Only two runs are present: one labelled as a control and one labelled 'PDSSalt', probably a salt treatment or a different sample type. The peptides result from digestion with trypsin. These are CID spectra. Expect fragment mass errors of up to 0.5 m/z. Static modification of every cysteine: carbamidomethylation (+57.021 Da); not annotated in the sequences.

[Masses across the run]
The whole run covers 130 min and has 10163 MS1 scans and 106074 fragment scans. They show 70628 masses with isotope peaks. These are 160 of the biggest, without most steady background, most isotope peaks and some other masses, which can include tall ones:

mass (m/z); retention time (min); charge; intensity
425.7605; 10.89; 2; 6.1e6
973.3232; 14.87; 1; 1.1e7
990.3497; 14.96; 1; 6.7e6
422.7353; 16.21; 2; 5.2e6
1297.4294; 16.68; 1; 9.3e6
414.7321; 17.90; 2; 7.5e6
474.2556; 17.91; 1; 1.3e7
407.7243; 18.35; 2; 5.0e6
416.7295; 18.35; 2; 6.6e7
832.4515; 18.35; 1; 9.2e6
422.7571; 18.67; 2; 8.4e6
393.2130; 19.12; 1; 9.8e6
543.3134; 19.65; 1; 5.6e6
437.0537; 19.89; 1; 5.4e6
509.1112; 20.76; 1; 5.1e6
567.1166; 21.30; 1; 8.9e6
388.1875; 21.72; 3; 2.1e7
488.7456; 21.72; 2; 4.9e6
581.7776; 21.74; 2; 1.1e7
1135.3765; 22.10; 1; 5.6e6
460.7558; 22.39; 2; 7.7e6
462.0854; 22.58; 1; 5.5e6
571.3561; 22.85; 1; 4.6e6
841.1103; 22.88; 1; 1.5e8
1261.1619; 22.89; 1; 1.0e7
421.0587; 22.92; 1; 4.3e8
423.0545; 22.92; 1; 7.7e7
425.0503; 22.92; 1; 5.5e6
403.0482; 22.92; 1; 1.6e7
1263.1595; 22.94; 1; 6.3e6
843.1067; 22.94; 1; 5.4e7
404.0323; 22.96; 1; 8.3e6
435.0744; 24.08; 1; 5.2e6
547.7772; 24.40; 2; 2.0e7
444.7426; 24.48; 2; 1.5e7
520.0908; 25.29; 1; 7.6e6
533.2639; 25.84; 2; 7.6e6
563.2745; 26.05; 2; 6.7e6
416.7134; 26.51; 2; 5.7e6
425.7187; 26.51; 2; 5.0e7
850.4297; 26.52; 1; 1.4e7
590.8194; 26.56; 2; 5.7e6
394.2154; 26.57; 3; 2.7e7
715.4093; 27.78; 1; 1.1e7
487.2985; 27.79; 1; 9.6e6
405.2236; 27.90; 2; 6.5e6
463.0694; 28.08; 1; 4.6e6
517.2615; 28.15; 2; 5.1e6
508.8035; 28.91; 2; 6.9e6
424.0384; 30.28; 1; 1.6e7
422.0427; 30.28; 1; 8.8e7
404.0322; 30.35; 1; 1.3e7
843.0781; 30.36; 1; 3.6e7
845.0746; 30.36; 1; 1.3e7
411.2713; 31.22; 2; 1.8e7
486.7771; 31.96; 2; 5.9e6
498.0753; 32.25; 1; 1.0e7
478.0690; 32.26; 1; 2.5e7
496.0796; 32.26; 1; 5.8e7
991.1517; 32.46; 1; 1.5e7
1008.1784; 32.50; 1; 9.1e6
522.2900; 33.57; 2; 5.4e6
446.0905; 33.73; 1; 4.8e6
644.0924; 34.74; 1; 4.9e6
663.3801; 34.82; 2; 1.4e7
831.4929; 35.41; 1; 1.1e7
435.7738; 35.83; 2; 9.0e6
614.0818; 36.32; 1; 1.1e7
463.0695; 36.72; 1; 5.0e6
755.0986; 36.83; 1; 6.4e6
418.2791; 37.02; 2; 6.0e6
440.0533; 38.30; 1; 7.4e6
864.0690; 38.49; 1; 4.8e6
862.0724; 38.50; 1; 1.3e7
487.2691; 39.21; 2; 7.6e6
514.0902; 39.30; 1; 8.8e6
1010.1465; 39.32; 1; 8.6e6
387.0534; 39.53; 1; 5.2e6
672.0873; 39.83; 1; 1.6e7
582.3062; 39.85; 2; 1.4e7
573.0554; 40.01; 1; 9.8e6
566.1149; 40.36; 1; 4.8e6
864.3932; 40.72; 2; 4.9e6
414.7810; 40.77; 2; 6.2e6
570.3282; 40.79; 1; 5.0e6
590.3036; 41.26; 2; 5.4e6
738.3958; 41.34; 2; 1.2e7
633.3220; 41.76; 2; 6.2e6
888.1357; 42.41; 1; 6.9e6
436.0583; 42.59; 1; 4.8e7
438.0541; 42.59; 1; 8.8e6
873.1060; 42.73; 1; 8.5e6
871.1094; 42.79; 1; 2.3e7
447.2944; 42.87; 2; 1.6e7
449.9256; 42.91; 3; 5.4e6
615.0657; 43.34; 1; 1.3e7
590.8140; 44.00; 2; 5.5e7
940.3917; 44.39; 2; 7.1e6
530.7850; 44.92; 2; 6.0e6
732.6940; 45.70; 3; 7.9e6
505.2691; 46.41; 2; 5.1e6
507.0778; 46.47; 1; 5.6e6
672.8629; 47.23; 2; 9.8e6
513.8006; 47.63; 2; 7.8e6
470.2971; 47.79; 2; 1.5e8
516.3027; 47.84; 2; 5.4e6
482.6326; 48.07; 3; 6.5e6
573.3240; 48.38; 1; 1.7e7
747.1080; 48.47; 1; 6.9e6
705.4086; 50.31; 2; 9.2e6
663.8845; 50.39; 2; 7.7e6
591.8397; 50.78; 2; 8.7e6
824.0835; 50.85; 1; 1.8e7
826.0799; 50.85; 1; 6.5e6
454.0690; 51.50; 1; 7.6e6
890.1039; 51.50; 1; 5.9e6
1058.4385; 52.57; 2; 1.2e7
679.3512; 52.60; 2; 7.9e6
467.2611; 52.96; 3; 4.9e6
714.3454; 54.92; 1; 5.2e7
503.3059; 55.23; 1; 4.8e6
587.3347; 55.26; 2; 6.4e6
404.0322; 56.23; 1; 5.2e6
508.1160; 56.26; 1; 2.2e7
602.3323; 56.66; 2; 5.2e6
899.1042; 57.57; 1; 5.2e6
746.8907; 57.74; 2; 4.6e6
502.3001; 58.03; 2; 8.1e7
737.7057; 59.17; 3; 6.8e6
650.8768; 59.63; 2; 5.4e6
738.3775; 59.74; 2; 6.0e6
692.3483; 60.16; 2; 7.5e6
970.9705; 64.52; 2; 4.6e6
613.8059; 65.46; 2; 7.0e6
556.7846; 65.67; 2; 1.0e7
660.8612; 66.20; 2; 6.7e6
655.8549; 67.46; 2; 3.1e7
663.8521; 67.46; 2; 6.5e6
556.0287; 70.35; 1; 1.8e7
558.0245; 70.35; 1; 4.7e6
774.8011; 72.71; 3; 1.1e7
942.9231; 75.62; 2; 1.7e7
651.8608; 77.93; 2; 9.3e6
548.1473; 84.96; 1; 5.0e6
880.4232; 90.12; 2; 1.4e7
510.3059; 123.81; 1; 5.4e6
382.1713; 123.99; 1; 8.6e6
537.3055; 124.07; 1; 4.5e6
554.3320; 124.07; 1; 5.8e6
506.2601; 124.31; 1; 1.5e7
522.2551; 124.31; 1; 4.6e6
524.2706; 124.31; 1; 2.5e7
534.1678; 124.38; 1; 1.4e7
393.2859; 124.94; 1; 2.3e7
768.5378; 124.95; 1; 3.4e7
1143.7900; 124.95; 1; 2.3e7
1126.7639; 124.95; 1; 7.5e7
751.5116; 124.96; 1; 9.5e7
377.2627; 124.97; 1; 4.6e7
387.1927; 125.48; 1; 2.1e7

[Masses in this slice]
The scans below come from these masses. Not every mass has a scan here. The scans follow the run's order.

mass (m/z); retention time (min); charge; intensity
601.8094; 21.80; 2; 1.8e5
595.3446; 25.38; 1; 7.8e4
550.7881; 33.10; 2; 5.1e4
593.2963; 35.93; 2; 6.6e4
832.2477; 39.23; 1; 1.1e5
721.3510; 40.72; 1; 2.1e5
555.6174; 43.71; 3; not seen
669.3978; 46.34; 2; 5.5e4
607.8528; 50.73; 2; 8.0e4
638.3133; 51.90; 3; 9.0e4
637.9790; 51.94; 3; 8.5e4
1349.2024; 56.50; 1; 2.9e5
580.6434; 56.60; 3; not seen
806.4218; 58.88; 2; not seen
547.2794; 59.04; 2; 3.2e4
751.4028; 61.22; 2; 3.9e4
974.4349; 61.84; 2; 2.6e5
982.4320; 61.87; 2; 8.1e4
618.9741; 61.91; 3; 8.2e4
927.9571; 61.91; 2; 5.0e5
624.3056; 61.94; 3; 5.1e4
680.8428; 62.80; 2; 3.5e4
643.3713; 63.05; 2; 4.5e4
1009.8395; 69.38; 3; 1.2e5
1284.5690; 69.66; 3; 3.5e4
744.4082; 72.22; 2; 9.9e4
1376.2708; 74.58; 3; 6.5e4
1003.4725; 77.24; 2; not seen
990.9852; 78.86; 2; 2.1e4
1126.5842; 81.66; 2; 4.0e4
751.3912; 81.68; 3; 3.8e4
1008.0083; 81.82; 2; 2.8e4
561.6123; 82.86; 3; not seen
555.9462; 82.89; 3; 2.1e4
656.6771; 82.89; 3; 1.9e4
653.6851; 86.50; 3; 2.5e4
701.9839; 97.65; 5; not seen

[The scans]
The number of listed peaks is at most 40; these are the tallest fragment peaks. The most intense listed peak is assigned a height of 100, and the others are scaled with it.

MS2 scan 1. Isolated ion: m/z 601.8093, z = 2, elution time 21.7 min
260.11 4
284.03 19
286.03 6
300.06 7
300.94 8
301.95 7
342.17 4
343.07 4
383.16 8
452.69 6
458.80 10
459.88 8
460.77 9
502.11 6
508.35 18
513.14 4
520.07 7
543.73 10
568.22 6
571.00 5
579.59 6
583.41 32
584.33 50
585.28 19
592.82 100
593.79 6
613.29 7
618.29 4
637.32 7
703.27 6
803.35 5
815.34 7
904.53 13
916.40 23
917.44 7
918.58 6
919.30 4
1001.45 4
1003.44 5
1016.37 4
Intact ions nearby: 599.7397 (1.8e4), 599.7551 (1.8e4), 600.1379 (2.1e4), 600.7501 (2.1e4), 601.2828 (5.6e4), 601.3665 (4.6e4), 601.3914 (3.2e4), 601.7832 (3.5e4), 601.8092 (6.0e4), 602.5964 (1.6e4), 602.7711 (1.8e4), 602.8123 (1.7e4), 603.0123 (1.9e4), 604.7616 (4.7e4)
Proposed peptide: QAVTNAENTVR (90%)
Ion assignments:
* 383.16 = b4-NH3
* 452.69 = y8++
* 568.22 = b6-NH3
* 592.82 = prec-H2O++
* 618.29 = y5
* 803.35 = y7
* 904.53 = y8
* 1003.44 = y9

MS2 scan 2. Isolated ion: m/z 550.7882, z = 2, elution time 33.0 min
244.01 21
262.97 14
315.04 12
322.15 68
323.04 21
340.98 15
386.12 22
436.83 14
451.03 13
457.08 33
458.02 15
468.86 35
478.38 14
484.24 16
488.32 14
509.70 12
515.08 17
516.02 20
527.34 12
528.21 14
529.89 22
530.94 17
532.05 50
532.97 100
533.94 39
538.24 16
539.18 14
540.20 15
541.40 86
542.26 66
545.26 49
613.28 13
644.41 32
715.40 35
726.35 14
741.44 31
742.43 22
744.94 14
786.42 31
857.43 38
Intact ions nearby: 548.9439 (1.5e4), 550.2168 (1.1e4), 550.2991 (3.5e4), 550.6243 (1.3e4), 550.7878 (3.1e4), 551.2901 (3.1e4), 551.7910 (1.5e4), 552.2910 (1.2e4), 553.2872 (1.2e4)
Proposed peptide: DQAAAVGLEAR (99%)
Ion assignments:
* 244.01 = b2
* 315.04 = b3
* 386.12 = b4
* 457.08 = b5
* 488.32 = y4
* 528.21 = y5-NH3 or a6
* 538.24 = b6-H2O
* 541.40 = prec-H2O++
* 545.26 = y5
* 613.28 = b7
* 644.41 = y6
* 715.40 = y7
* 726.35 = b8
* 786.42 = y8
* 857.43 = y9

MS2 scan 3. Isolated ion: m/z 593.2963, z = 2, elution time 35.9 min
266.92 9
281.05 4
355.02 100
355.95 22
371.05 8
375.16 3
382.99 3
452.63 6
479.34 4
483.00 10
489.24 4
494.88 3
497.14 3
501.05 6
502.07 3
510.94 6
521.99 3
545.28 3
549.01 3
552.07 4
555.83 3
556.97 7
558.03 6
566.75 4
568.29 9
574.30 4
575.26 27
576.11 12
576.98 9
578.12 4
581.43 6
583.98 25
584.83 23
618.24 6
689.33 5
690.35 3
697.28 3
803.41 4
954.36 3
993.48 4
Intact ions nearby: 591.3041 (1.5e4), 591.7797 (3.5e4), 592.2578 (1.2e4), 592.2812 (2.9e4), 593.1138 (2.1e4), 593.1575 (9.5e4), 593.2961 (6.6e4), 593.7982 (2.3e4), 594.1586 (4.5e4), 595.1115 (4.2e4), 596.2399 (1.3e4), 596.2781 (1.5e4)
Proposed peptide: (pyro)-QAVTNAENTVR (99%)
Ion assignments:
* 355.02 = a4
* 375.16 = y3
* 382.99 = b4
* 479.34 = b5-H2O
* 489.24 = y4
* 497.14 = b5
* 568.29 = b6
* 583.98 = prec-H2O++
* 618.24 = y5
* 689.33 = y6
* 690.35 = y6 M+1
* 697.28 = b7
* 803.41 = y7
* 993.48 = b10-H2O

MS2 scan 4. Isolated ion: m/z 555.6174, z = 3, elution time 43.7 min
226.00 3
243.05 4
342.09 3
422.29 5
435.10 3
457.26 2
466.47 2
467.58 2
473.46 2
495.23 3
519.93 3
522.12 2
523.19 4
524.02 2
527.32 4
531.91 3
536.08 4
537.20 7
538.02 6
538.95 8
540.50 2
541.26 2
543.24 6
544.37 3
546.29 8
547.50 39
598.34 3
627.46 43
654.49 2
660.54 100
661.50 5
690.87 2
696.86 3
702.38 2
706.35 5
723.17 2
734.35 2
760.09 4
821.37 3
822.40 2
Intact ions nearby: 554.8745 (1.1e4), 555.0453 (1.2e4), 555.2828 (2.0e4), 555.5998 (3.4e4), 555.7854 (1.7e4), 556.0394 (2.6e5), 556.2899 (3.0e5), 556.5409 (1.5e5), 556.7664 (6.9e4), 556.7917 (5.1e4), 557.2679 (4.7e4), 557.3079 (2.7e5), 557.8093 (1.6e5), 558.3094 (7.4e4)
Proposed peptide: VKDEEGYPAMALVNK via the M+1 peak (90%)
Ion assignments:
* 422.29 = y8++
* 473.46 = y4
* 527.32 = y5-NH3
* 702.38 = b13++
* 821.37 = b7

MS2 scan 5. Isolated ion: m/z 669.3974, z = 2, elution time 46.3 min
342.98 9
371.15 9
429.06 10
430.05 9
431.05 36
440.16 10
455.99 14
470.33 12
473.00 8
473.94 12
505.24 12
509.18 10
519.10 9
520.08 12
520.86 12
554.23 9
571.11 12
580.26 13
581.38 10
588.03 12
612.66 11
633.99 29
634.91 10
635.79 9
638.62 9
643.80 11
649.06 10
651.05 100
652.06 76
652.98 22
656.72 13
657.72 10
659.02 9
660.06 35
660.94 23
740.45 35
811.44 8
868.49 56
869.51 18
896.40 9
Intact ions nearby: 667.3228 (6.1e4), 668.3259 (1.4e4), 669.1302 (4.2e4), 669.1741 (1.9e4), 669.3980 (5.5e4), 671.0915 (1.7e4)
Proposed peptide: LVGTVGAPVQLQR (99%)
Ion assignments:
* 371.15 = b4
* 470.33 = b5
* 660.06 = prec-H2O++
* 740.45 = y6
* 811.44 = y7
* 868.49 = y8
* 869.51 = y8 M+1

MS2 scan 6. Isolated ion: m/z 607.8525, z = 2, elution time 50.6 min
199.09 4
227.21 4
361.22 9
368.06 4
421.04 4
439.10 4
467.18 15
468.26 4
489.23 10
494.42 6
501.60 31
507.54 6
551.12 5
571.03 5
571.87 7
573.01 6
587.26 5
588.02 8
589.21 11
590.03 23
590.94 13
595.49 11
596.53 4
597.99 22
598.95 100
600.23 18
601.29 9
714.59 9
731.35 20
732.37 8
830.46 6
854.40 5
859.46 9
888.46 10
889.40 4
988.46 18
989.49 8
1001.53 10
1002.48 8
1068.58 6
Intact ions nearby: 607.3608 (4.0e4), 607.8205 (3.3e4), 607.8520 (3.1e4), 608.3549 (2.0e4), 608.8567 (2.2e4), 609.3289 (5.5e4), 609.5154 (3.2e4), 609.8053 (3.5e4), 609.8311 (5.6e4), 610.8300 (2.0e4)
Proposed peptide: ILEQELQTLK (99%)
Ion assignments:
* 199.09 = a2
* 227.21 = b2
* 361.22 = y3
* 467.18 = b4-NH3
* 468.26 = b4-NH3 M+1
* 489.23 = y4
* 598.95 = prec-H2O++
* 731.35 = y6
* 732.37 = y6 M+1
* 854.40 = b7
* 859.46 = y7
* 988.46 = y8
* 989.49 = y8 M+1
* 1068.58 = b9

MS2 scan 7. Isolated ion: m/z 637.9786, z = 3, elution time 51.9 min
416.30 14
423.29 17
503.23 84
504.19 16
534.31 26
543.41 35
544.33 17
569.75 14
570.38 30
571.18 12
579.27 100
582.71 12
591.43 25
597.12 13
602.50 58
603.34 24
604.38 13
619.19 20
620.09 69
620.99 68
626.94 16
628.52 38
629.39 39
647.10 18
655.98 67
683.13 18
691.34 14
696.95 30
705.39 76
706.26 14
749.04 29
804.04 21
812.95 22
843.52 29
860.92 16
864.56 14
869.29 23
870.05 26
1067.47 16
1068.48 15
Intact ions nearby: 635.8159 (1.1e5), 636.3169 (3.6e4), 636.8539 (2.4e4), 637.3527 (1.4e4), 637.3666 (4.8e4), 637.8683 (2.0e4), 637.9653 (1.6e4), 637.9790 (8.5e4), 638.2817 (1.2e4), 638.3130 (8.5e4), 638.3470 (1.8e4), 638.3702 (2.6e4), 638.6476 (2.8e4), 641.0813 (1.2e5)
Proposed peptide: AIQMHEDLENEVSQIR (99%)
Ion assignments:
* 416.30 = y3
* 423.29 = y7++
* 503.23 = y4
* 504.19 = y4 M+1
* 534.31 = b9++ or y13+++
* 591.43 = b10++
* 602.50 = y5
* 603.34 = y5 M+1
* 655.98 = b11++
* 705.39 = b12++
* 749.04 = b13++
* 804.04 = b14-H2O++
* 812.95 = b14++
* 864.56 = y14++
* 869.29 = b15++
* 1067.47 = b9

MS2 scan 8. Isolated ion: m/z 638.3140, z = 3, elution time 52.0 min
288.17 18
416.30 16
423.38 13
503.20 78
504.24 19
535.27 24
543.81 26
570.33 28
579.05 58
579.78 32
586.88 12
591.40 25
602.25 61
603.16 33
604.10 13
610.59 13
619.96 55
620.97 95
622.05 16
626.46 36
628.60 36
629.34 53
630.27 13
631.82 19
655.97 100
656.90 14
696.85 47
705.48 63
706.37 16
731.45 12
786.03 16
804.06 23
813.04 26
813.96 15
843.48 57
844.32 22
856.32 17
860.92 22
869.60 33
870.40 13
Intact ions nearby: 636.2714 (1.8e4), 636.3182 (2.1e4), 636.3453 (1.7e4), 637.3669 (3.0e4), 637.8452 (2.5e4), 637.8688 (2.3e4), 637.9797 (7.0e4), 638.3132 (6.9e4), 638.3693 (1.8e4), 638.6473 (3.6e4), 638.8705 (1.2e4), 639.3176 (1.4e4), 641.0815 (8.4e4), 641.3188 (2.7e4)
Proposed peptide: AIQMHEDLENEVSQIR via the M+1 peak (99%)
Ion assignments:
* 288.17 = y2
* 416.30 = y3
* 423.38 = y7++
* 503.20 = y4
* 504.24 = y4 M+1
* 591.40 = b10++
* 602.25 = y5 or y10++
* 655.97 = b11++
* 705.48 = b12++
* 731.45 = y6
* 804.06 = b14-H2O++
* 813.04 = b14++
* 869.60 = b15++

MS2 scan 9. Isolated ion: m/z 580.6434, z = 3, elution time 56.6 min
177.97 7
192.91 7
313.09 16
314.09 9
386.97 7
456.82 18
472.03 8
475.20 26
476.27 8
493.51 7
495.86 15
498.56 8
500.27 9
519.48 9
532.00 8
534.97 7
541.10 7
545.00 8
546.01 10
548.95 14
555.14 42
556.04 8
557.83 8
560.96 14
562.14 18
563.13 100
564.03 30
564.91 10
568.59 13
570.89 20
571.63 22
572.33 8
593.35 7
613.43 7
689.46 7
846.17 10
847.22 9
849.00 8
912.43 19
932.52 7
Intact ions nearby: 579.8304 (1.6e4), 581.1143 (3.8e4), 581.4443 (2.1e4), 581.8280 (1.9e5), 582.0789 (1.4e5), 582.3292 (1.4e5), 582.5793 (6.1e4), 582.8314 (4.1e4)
Proposed peptide: IVATIDEISATAPDPAR (90%)
Ion assignments:
* 472.03 = b9++
* 498.56 = b10-H2O++ or b5
* 548.95 = b11-H2O++
* 555.14 = y5
* 556.04 = y5 M+1
* 557.83 = b11++
* 593.35 = b12++
* 613.43 = b6

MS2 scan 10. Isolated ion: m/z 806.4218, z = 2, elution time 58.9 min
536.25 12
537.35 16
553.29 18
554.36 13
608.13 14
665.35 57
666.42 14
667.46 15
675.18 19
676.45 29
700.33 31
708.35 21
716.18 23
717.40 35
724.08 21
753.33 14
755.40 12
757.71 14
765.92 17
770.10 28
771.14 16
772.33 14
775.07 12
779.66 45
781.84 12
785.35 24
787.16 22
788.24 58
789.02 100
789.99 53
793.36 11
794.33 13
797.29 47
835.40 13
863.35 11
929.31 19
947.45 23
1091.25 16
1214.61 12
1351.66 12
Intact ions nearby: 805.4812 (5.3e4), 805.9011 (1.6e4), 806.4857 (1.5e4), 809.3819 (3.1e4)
Proposed peptide: FLTGGDGEGIGPLPGPK (90%)
Ion assignments:
* 608.13 = y6
* 665.35 = y7
* 666.42 = y7 M+1
* 676.45 = y15++
* 797.29 = prec-H2O++
* 835.40 = y9
* 929.31 = b10-H2O
* 947.45 = b10
* 1214.61 = b13
* 1351.66 = y15

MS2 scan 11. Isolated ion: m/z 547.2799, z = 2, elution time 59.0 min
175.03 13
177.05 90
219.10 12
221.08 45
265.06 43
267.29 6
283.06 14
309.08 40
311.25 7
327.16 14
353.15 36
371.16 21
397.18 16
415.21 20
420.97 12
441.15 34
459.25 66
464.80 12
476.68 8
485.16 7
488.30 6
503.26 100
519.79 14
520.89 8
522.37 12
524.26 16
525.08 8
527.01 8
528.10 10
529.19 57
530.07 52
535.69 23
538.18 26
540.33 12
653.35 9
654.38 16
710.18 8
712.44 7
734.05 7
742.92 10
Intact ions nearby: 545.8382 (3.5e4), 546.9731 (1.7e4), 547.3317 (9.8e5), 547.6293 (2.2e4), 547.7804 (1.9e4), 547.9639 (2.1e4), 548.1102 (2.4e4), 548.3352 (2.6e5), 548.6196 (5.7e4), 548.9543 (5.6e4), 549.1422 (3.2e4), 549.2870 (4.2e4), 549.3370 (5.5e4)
Proposed peptide: AIAGAGVLSGYD (55%)
Ion assignments:
* 441.15 = y4 or b6
* 522.37 = b7-H2O
* 538.18 = prec-H2O++
* 540.33 = b7
* 653.35 = y6 or b8
* 710.18 = y7
* 712.44 = a9

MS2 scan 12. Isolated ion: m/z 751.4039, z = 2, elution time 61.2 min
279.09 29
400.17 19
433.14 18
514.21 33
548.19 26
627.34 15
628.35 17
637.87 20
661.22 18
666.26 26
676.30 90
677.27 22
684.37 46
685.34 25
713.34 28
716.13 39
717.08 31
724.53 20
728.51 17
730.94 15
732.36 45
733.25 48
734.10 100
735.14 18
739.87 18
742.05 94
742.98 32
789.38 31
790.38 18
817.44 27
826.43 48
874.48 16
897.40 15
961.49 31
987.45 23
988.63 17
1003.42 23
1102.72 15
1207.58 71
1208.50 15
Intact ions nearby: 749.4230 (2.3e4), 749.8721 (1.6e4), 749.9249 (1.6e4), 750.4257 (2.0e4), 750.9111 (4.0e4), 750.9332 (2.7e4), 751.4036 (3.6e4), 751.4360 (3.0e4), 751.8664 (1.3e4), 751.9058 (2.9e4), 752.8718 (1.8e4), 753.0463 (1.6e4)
Proposed peptide: VASQLDVLPGAEFR (60%)
Ion assignments:
* 433.14 = y3-H2O
* 666.26 = y12++
* 676.30 = y6
* 677.27 = y6 M+1
* 713.34 = b7
* 742.05 = prec-H2O++
* 789.38 = y7
* 790.38 = y7 M+1
* 826.43 = b8
* 1003.42 = y9

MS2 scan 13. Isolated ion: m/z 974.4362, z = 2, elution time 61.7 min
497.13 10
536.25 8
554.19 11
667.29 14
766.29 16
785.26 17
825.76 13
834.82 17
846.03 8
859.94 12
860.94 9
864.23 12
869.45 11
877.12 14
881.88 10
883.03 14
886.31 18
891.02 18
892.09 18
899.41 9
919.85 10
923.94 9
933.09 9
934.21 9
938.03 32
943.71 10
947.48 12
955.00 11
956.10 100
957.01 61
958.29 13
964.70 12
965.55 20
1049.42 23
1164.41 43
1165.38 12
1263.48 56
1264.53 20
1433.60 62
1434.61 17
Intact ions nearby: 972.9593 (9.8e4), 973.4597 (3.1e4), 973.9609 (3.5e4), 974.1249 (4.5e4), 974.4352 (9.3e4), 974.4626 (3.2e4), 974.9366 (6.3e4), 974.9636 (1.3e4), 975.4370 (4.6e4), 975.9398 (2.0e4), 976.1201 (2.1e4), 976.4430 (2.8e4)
Proposed peptide: EGGGTIGIVDYTNYDDMK (60%); alternatively EGGGTLGIVDYTNYDDMK (30%)
Leucine and isoleucine cannot be told apart here.
Ion assignments under the best match:
* 497.13 = b6-H2O
* 554.19 = b7-H2O
* 667.29 = b8-H2O
* 766.29 = b9-H2O
* 785.26 = y6
* 881.88 = y16++
* 886.31 = y7
* 899.41 = b10
* 965.55 = prec-H2O++
* 1049.42 = y8
* 1164.41 = y9
* 1165.38 = y9 M+1
* 1263.48 = y10
* 1264.53 = y10 M+1
* 1433.60 = y12
* 1434.61 = y12 M+1

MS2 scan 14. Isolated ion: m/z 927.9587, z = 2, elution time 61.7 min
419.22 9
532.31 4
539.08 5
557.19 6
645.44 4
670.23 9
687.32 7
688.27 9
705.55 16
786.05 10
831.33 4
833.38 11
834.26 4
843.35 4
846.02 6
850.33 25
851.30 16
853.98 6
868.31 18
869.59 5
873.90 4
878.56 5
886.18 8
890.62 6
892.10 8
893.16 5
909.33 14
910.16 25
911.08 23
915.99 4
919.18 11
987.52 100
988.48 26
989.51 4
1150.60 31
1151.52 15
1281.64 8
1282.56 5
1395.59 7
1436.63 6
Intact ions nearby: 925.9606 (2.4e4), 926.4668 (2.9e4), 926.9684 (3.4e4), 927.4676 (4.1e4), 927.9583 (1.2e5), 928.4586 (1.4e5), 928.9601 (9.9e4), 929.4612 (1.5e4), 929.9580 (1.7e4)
Proposed peptide: LGMGTNMYPSSALLGQSK (99%)
Ion assignments:
* 419.22 = y4
* 532.31 = y5
* 557.19 = b6-NH3
* 645.44 = y6
* 687.32 = b7-H2O
* 688.27 = b7-NH3
* 843.35 = y16++
* 850.33 = b8-H2O
* 868.31 = b8
* 890.62 = y9
* 919.18 = prec-H2O++
* 987.52 = y10
* 988.48 = y10 M+1
* 1150.60 = y11
* 1151.52 = y11 M+1
* 1281.64 = y12
* 1282.56 = y12 M+1
* 1395.59 = y13
* 1436.63 = b14

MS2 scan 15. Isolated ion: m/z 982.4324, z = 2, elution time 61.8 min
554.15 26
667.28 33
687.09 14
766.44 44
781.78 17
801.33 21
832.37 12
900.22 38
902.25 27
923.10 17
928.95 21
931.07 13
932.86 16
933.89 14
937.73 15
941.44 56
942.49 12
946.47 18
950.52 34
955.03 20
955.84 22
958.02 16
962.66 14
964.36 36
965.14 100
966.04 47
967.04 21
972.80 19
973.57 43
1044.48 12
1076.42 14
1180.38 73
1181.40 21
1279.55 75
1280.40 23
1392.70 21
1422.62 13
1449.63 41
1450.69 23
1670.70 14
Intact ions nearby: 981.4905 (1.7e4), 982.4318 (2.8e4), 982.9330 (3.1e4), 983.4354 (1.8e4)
Proposed peptide: EGGGTIGIVDYTNYDDM(ox)K (65%); alternatively EGGGTLGIVDYTNYDDM(ox)K (30%)
Leucine and isoleucine cannot be told apart here.
Ion assignments under the best match:
* 554.15 = b7-H2O
* 667.28 = b8-H2O
* 687.09 = y5
* 766.44 = b9-H2O
* 781.78 = y13++
* 801.33 = y6
* 832.37 = y14++
* 902.25 = y7
* 973.57 = prec-H2O++
* 1044.48 = b11-H2O
* 1180.38 = y9
* 1181.40 = y9 M+1
* 1279.55 = y10
* 1280.40 = y10 M+1
* 1392.70 = y11
* 1422.62 = b14-H2O
* 1449.63 = y12
* 1450.69 = y12 M+1
* 1670.70 = b16

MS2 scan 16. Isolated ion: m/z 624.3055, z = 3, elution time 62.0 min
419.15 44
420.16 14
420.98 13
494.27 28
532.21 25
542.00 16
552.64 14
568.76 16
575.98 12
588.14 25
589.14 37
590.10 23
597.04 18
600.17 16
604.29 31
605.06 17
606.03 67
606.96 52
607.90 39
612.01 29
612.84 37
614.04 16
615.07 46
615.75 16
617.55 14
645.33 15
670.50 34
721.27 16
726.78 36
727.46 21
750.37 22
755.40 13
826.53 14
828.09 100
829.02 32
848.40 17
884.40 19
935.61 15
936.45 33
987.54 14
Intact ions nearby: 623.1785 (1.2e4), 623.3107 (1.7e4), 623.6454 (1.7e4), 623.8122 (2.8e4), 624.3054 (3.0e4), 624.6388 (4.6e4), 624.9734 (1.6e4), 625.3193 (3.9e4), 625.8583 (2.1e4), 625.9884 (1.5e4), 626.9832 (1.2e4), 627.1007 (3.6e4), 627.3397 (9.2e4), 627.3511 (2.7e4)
Against scan 14, the neutral mass is about 15.99 Da heavier. The peaks in common include scan 14's y4, y5, y6 and y10. Shifted by that mass: scan 14's b8 to 884.40.
Proposed peptide: LGM(ox)GTNMYPSSALLGQSK (55%); alternatively LGMGTNM(ox)YPSSALLGQSK (35%)
The doubt is over which residue is modified.
Ion assignments under the best match:
* 419.15 = y4
* 420.16 = y4 M+1
* 494.27 = y10++
* 532.21 = y5
* 575.98 = y11++
* 645.33 = y6
* 670.50 = b13++
* 721.27 = b7
* 726.78 = b14++
* 755.40 = b15++
* 884.40 = b8
* 987.54 = y10

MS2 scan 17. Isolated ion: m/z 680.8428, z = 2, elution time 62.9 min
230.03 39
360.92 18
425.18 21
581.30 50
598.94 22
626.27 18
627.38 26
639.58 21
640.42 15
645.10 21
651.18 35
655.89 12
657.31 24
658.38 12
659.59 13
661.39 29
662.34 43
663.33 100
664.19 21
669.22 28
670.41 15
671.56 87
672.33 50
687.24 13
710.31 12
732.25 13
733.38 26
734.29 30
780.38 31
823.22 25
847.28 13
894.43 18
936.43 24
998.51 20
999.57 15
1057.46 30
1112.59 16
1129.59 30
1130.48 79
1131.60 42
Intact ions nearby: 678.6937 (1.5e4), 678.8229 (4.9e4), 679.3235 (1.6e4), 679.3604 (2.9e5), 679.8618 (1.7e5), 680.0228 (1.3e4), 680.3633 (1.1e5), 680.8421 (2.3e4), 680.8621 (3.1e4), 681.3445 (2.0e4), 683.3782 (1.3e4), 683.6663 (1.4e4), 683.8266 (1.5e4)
Proposed peptide: GFVYALEGVYDK (99%)
Ion assignments:
* 425.18 = y3
* 581.30 = y5
* 651.18 = b6
* 671.56 = prec-H2O++
* 710.31 = y6
* 780.38 = b7
* 894.43 = y8
* 936.43 = b9
* 1057.46 = y9

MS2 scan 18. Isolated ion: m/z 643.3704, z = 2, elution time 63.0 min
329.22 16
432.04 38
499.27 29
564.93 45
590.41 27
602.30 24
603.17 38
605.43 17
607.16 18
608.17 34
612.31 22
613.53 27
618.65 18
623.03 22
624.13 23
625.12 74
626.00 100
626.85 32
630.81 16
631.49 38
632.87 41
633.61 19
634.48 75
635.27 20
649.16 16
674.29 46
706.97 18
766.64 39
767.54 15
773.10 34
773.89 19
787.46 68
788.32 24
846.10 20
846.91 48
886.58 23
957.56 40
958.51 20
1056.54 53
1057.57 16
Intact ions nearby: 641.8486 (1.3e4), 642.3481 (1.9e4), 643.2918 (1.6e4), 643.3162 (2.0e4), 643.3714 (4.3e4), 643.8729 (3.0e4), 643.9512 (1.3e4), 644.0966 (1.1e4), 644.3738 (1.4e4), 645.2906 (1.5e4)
Proposed peptide: TQVAVLADDILK (99%)
Ion assignments:
* 329.22 = b3
* 499.27 = b5
* 603.17 = y5
* 612.31 = b6
* 634.48 = prec-H2O++
* 674.29 = y6
* 787.46 = y7
* 788.32 = y7 M+1
* 886.58 = y8
* 957.56 = y9
* 958.51 = y9 M+1
* 1056.54 = y10
* 1057.57 = y10 M+1

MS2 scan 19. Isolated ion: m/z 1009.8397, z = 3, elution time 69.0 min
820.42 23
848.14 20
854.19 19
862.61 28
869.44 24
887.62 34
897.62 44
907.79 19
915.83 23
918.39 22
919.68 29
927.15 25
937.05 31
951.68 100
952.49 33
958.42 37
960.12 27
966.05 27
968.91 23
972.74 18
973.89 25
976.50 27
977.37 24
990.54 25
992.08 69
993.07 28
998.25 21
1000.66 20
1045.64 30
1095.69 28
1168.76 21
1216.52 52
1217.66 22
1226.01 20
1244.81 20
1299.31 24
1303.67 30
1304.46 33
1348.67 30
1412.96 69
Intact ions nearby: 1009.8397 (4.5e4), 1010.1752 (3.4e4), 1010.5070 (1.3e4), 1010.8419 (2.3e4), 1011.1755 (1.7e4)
Proposed peptide: LHTPAFATVSPEEISGSSPAEVQNFVQGK (90%)
Ion assignments:
* 820.42 = y7
* 897.62 = b18-H2O++
* 919.68 = y8
* 990.54 = b20++
* 1045.64 = y20++
* 1168.76 = b23++
* 1216.52 = y11
* 1217.66 = y11 M+1
* 1226.01 = b24++
* 1299.31 = b25++
* 1303.67 = y12
* 1348.67 = b26++
* 1412.96 = b27++

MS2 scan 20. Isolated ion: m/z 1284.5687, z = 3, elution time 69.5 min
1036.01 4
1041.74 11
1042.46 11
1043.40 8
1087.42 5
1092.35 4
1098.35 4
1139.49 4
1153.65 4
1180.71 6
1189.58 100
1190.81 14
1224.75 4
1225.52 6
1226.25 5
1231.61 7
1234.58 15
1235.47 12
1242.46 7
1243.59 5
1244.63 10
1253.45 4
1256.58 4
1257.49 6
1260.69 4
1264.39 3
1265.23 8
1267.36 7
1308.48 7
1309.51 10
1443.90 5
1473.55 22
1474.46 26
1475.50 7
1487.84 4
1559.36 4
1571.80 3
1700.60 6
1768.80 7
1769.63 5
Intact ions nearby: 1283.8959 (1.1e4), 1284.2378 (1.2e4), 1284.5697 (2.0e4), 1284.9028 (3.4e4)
Proposed peptide: SAAHDDDDDYEPAAPPTPPPAGEDEGDEPINLVFTGK via the M+2 peak (60%)
Ion assignments:
* 1041.74 = y20++
* 1087.42 = b10-H2O
* 1092.35 = y21++
* 1189.58 = y23++
* 1224.75 = y24++
* 1234.58 = b11
* 1235.47 = b11 M+1
* 1309.51 = b26++
* 1473.55 = b14
* 1768.80 = b17
* 1769.63 = b17 M+1

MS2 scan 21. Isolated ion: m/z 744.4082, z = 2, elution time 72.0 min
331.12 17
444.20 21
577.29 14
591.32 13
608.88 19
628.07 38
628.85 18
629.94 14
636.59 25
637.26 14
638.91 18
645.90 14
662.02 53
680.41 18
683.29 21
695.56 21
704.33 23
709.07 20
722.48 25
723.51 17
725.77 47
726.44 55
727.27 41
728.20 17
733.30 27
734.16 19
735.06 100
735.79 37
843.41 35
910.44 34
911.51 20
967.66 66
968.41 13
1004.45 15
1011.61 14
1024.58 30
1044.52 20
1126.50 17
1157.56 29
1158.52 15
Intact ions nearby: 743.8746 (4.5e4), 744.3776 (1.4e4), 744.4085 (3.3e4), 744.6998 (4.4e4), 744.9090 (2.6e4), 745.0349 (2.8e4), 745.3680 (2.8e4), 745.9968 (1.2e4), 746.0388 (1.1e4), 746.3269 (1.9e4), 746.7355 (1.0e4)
Proposed peptide: AAILDGDVAAFLPSK (99%)
Ion assignments:
* 331.12 = y3
* 444.20 = y4
* 591.32 = y5
* 662.02 = y6
* 709.07 = y14++
* 733.30 = y7
* 735.06 = prec-H2O++
* 1004.45 = y10
* 1044.52 = b11
* 1157.56 = b12
* 1158.52 = b12 M+1

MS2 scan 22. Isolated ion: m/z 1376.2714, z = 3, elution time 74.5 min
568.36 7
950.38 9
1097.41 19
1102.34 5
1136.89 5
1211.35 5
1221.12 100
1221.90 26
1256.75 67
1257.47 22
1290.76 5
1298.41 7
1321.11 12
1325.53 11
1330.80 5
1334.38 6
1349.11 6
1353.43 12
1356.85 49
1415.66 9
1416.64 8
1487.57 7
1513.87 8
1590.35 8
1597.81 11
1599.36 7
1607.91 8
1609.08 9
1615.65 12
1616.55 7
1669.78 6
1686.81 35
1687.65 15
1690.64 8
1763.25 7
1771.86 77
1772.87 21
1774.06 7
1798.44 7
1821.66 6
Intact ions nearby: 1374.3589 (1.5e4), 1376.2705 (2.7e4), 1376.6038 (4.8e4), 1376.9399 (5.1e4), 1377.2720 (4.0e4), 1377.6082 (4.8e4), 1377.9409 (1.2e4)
Proposed peptide: VLSSVVPETSTTDVAEAPAADDDDDSDVDLFGEETEEEK (90%)
Ion assignments:
* 950.38 = y8
* 1097.41 = y9
* 1136.89 = y20++
* 1221.12 = y22++
* 1256.75 = y23++
* 1321.11 = y24++
* 1325.53 = y11
* 1356.85 = y25++
* 1415.66 = b14
* 1416.64 = b14 M+1
* 1597.81 = b16-H2O
* 1609.08 = b32-H2O++ or b32-NH3++
* 1615.65 = b16
* 1616.55 = b16 M+1
* 1669.78 = b17-NH3
* 1686.81 = b17
* 1687.65 = b17 M+1
* 1771.86 = y33++

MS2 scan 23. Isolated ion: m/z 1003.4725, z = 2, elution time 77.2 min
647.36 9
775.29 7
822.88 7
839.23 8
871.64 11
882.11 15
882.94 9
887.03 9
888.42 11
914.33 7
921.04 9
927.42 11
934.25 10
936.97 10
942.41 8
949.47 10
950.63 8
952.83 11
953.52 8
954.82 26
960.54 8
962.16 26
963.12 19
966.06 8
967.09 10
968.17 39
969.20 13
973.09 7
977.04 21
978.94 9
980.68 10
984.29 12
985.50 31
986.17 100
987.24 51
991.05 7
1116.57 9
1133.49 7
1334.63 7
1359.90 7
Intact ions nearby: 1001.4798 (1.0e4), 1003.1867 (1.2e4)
Proposed peptide: NDEMGTELIDQLTLEER (60%)
Ion assignments:
* 647.36 = y5
* 888.42 = y7
* 985.50 = b9-H2O
* 1116.57 = y9

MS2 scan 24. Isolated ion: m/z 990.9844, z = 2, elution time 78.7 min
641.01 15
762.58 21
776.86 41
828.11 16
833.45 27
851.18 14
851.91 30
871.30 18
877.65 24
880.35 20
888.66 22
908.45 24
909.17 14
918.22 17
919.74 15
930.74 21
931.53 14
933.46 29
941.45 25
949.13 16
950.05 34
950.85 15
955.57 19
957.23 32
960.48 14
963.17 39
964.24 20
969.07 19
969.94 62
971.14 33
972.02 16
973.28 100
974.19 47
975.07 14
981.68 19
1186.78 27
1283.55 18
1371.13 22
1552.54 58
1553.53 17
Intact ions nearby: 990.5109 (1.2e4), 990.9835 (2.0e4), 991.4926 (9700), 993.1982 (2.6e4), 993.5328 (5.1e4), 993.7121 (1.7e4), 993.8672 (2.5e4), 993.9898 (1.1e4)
Proposed peptide: TTILPAEEDMPAIMSSFK (60%)
Ion assignments:
* 776.86 = y14++
* 833.45 = y15++
* 880.35 = y8
* 1552.54 = y14
* 1553.53 = y14 M+1

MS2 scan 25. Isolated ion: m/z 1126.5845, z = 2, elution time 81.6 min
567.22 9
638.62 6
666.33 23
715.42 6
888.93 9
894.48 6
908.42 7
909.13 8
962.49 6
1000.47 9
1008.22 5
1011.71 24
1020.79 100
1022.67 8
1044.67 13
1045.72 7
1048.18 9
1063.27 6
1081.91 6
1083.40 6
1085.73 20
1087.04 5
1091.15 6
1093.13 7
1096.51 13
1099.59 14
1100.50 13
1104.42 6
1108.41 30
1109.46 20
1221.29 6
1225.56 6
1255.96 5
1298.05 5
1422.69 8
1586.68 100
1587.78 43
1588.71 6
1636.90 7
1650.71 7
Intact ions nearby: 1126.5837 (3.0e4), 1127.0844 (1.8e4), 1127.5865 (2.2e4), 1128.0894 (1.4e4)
Proposed peptide: IVPATAIPDGWMGLDVGPDSIK (90%)
Ion assignments:
* 666.33 = b7
* 715.42 = y7
* 1000.47 = y10
* 1011.71 = y20-H2O++
* 1020.79 = y20++
* 1422.69 = b14
* 1586.68 = y15
* 1587.78 = y15 M+1
* 1636.90 = b16

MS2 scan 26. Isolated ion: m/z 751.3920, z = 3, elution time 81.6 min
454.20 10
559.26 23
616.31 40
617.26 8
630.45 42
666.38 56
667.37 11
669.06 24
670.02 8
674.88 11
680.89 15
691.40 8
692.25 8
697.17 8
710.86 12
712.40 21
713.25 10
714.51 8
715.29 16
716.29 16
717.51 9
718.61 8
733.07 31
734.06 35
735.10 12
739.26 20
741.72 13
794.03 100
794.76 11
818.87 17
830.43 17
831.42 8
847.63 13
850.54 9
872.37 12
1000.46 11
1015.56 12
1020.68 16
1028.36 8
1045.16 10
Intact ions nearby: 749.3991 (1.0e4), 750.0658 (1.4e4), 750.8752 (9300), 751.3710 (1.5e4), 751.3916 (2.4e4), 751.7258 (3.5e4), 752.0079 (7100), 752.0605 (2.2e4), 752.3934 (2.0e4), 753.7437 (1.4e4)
The same neutral mass as scan 25, at another charge and at about the same time. The peaks in common include scan 25's b7, y7, y10 and y20++.
Proposed peptide: IVPATAIPDGWMGLDVGPDSIK (90%)
Ion assignments:
* 559.26 = y5
* 616.31 = y6
* 617.26 = y6 M+1
* 666.38 = b7
* 667.37 = b7 M+1
* 715.29 = y7
* 794.03 = y15++
* 818.87 = b16++
* 830.43 = y8
* 831.42 = y8 M+1
* 847.63 = b17++
* 850.54 = y16++
* 1000.46 = y10
* 1020.68 = y20++

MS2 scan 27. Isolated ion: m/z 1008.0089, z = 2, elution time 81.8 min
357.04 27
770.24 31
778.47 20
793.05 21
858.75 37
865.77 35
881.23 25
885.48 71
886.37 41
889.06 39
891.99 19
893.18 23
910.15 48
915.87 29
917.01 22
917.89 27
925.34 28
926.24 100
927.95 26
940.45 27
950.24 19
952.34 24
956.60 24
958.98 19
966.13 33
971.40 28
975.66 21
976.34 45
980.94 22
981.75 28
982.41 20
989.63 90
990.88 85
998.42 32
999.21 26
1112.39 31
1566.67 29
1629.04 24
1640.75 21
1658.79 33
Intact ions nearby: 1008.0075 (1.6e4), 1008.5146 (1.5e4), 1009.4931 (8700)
Proposed peptide: VWTWDDTLIDAGGEVPLK (90%)
Ion assignments:
* 357.04 = y3
* 770.24 = y8
* 865.77 = y16++
* 885.48 = y9
* 886.37 = y9 M+1
* 998.42 = y10
* 1112.39 = b9-H2O
* 1640.75 = b15-H2O
* 1658.79 = b15

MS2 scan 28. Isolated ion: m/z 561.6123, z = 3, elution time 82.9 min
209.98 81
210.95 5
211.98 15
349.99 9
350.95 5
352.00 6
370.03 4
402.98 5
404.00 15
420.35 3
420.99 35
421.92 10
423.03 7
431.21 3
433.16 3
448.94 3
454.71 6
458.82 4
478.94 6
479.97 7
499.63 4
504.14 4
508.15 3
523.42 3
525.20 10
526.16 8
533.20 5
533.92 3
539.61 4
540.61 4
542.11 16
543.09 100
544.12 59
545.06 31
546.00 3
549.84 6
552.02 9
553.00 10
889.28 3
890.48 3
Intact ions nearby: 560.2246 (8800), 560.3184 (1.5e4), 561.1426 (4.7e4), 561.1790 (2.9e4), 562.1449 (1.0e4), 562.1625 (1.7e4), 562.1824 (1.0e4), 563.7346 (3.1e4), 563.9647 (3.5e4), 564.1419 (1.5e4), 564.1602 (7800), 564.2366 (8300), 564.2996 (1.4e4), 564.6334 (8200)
Proposed peptide: NFNSVLVDLM(ox)AETGR via the M+1 peak (35%)
Ion assignments:
* 454.71 = y8++
* 533.20 = y5
* 552.02 = y10-H2O++

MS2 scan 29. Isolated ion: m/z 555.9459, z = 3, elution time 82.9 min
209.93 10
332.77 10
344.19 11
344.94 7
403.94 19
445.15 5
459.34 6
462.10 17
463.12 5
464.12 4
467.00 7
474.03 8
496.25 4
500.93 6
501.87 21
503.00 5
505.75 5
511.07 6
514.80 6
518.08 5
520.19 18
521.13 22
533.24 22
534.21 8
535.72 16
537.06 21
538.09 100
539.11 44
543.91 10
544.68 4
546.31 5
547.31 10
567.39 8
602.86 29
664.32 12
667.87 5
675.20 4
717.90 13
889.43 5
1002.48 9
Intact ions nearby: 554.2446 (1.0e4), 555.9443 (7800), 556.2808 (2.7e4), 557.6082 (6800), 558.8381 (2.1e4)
Proposed peptide: NFNSVLVDLMAETGR (99%)
Ion assignments:
* 332.77 = y6++
* 462.10 = y4
* 496.25 = y9++
* 501.87 = b9++
* 533.24 = y5
* 543.91 = y10-H2O++
* 567.39 = b10++
* 664.32 = y6
* 675.20 = b6
* 717.90 = b13++
* 889.43 = b8
* 1002.48 = b9

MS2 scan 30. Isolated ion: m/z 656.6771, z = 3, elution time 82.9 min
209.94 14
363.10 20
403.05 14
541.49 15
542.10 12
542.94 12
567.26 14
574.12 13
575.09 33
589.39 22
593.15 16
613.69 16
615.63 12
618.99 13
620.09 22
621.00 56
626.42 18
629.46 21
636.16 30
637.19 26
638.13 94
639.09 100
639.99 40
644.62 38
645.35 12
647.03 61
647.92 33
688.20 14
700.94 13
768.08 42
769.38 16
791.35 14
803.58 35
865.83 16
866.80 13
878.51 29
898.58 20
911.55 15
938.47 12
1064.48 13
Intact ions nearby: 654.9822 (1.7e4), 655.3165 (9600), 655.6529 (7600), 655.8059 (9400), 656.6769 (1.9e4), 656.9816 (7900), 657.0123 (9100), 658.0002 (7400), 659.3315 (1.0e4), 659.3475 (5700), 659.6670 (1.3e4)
Proposed peptide: ATGVTYTITGVIEEVADTK (90%)
Ion assignments:
* 363.10 = y3
* 589.39 = b12++
* 593.15 = b6
* 638.13 = y12++
* 688.20 = y13++
* 768.08 = b15++
* 791.35 = y7
* 803.58 = b16++
* 898.58 = y17++
* 911.55 = b18++
* 1064.48 = b11

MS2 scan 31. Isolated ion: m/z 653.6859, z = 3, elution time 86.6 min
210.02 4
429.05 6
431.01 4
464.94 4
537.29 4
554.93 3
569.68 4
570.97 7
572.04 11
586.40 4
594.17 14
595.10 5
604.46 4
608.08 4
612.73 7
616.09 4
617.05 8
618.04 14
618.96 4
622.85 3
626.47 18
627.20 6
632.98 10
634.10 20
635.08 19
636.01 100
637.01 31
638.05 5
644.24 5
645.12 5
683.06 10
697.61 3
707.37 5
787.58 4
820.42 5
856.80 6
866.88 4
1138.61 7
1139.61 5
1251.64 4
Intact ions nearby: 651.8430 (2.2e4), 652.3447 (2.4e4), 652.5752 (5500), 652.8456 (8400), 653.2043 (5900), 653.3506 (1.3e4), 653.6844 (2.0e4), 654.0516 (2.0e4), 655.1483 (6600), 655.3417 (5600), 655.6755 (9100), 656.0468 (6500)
Proposed peptide: IDGVEALNNVLLIGM(ox)TNR via the M+1 peak (90%)
Ion assignments:
* 537.29 = y4
* 594.17 = y5
* 595.10 = y5 M+1
* 626.47 = b12++
* 683.06 = b13++
* 707.37 = y6
* 787.58 = y14++
* 820.42 = y7
* 1138.61 = b11
* 1139.61 = b11 M+1
* 1251.64 = b12

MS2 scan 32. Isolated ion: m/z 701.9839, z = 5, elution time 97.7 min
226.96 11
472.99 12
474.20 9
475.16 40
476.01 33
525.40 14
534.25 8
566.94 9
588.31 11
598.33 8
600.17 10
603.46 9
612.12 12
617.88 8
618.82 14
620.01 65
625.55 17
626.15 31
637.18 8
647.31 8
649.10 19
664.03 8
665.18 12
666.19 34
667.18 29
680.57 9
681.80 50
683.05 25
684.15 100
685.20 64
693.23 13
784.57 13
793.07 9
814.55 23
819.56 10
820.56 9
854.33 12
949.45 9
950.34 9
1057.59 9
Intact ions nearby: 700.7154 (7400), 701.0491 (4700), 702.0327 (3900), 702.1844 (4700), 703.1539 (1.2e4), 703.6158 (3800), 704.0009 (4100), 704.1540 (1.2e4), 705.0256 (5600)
Proposed peptide: VGLVAPVDVVVPPGNTGLDPSQTSFFQVLNIPTK (60%)
Ion assignments:
* 647.31 = y11++
* 784.57 = y7
* 949.45 = b10 or b20++

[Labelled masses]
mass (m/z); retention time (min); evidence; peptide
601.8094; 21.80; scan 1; QAVTNAENTVR
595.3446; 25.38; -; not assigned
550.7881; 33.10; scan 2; DQAAAVGLEAR
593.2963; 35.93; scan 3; (pyro)-QAVTNAENTVR
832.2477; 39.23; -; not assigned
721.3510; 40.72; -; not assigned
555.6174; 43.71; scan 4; VKDEEGYPAMALVNK via the M+1 peak
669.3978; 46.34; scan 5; LVGTVGAPVQLQR
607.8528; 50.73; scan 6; ILEQELQTLK
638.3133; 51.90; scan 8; AIQMHEDLENEVSQIR via the M+1 peak
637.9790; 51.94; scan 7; AIQMHEDLENEVSQIR
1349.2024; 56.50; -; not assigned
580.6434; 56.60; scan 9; IVATIDEISATAPDPAR
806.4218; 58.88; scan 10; FLTGGDGEGIGPLPGPK
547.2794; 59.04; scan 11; AIAGAGVLSGYD (uncertain)
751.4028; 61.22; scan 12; VASQLDVLPGAEFR (uncertain)
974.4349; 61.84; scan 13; EGGGTIGIVDYTNYDDMK (I or L uncertain)
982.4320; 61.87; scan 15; EGGGTIGIVDYTNYDDM(ox)K (I or L uncertain)
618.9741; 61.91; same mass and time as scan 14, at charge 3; LGMGTNMYPSSALLGQSK
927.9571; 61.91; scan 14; LGMGTNMYPSSALLGQSK
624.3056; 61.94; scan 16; LGM(ox)GTNMYPSSALLGQSK (site uncertain)
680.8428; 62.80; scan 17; GFVYALEGVYDK
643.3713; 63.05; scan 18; TQVAVLADDILK
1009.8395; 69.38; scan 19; LHTPAFATVSPEEISGSSPAEVQNFVQGK
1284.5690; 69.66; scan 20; SAAHDDDDDYEPAAPPTPPPAGEDEGDEPINLVFTGK via the M+2 peak (uncertain)
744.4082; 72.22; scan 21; AAILDGDVAAFLPSK
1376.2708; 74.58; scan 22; VLSSVVPETSTTDVAEAPAADDDDDSDVDLFGEETEEEK
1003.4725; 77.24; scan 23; NDEMGTELIDQLTLEER (uncertain)
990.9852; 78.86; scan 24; TTILPAEEDMPAIMSSFK (uncertain)
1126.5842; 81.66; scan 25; IVPATAIPDGWMGLDVGPDSIK
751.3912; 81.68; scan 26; IVPATAIPDGWMGLDVGPDSIK
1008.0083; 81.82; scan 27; VWTWDDTLIDAGGEVPLK
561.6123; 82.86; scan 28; NFNSVLVDLM(ox)AETGR via the M+1 peak (only a guess)
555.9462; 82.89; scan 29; NFNSVLVDLMAETGR
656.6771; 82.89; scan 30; ATGVTYTITGVIEEVADTK
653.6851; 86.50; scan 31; IDGVEALNNVLLIGM(ox)TNR via the M+1 peak
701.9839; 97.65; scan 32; VGLVAPVDVVVPPGNTGLDPSQTSFFQVLNIPTK (uncertain)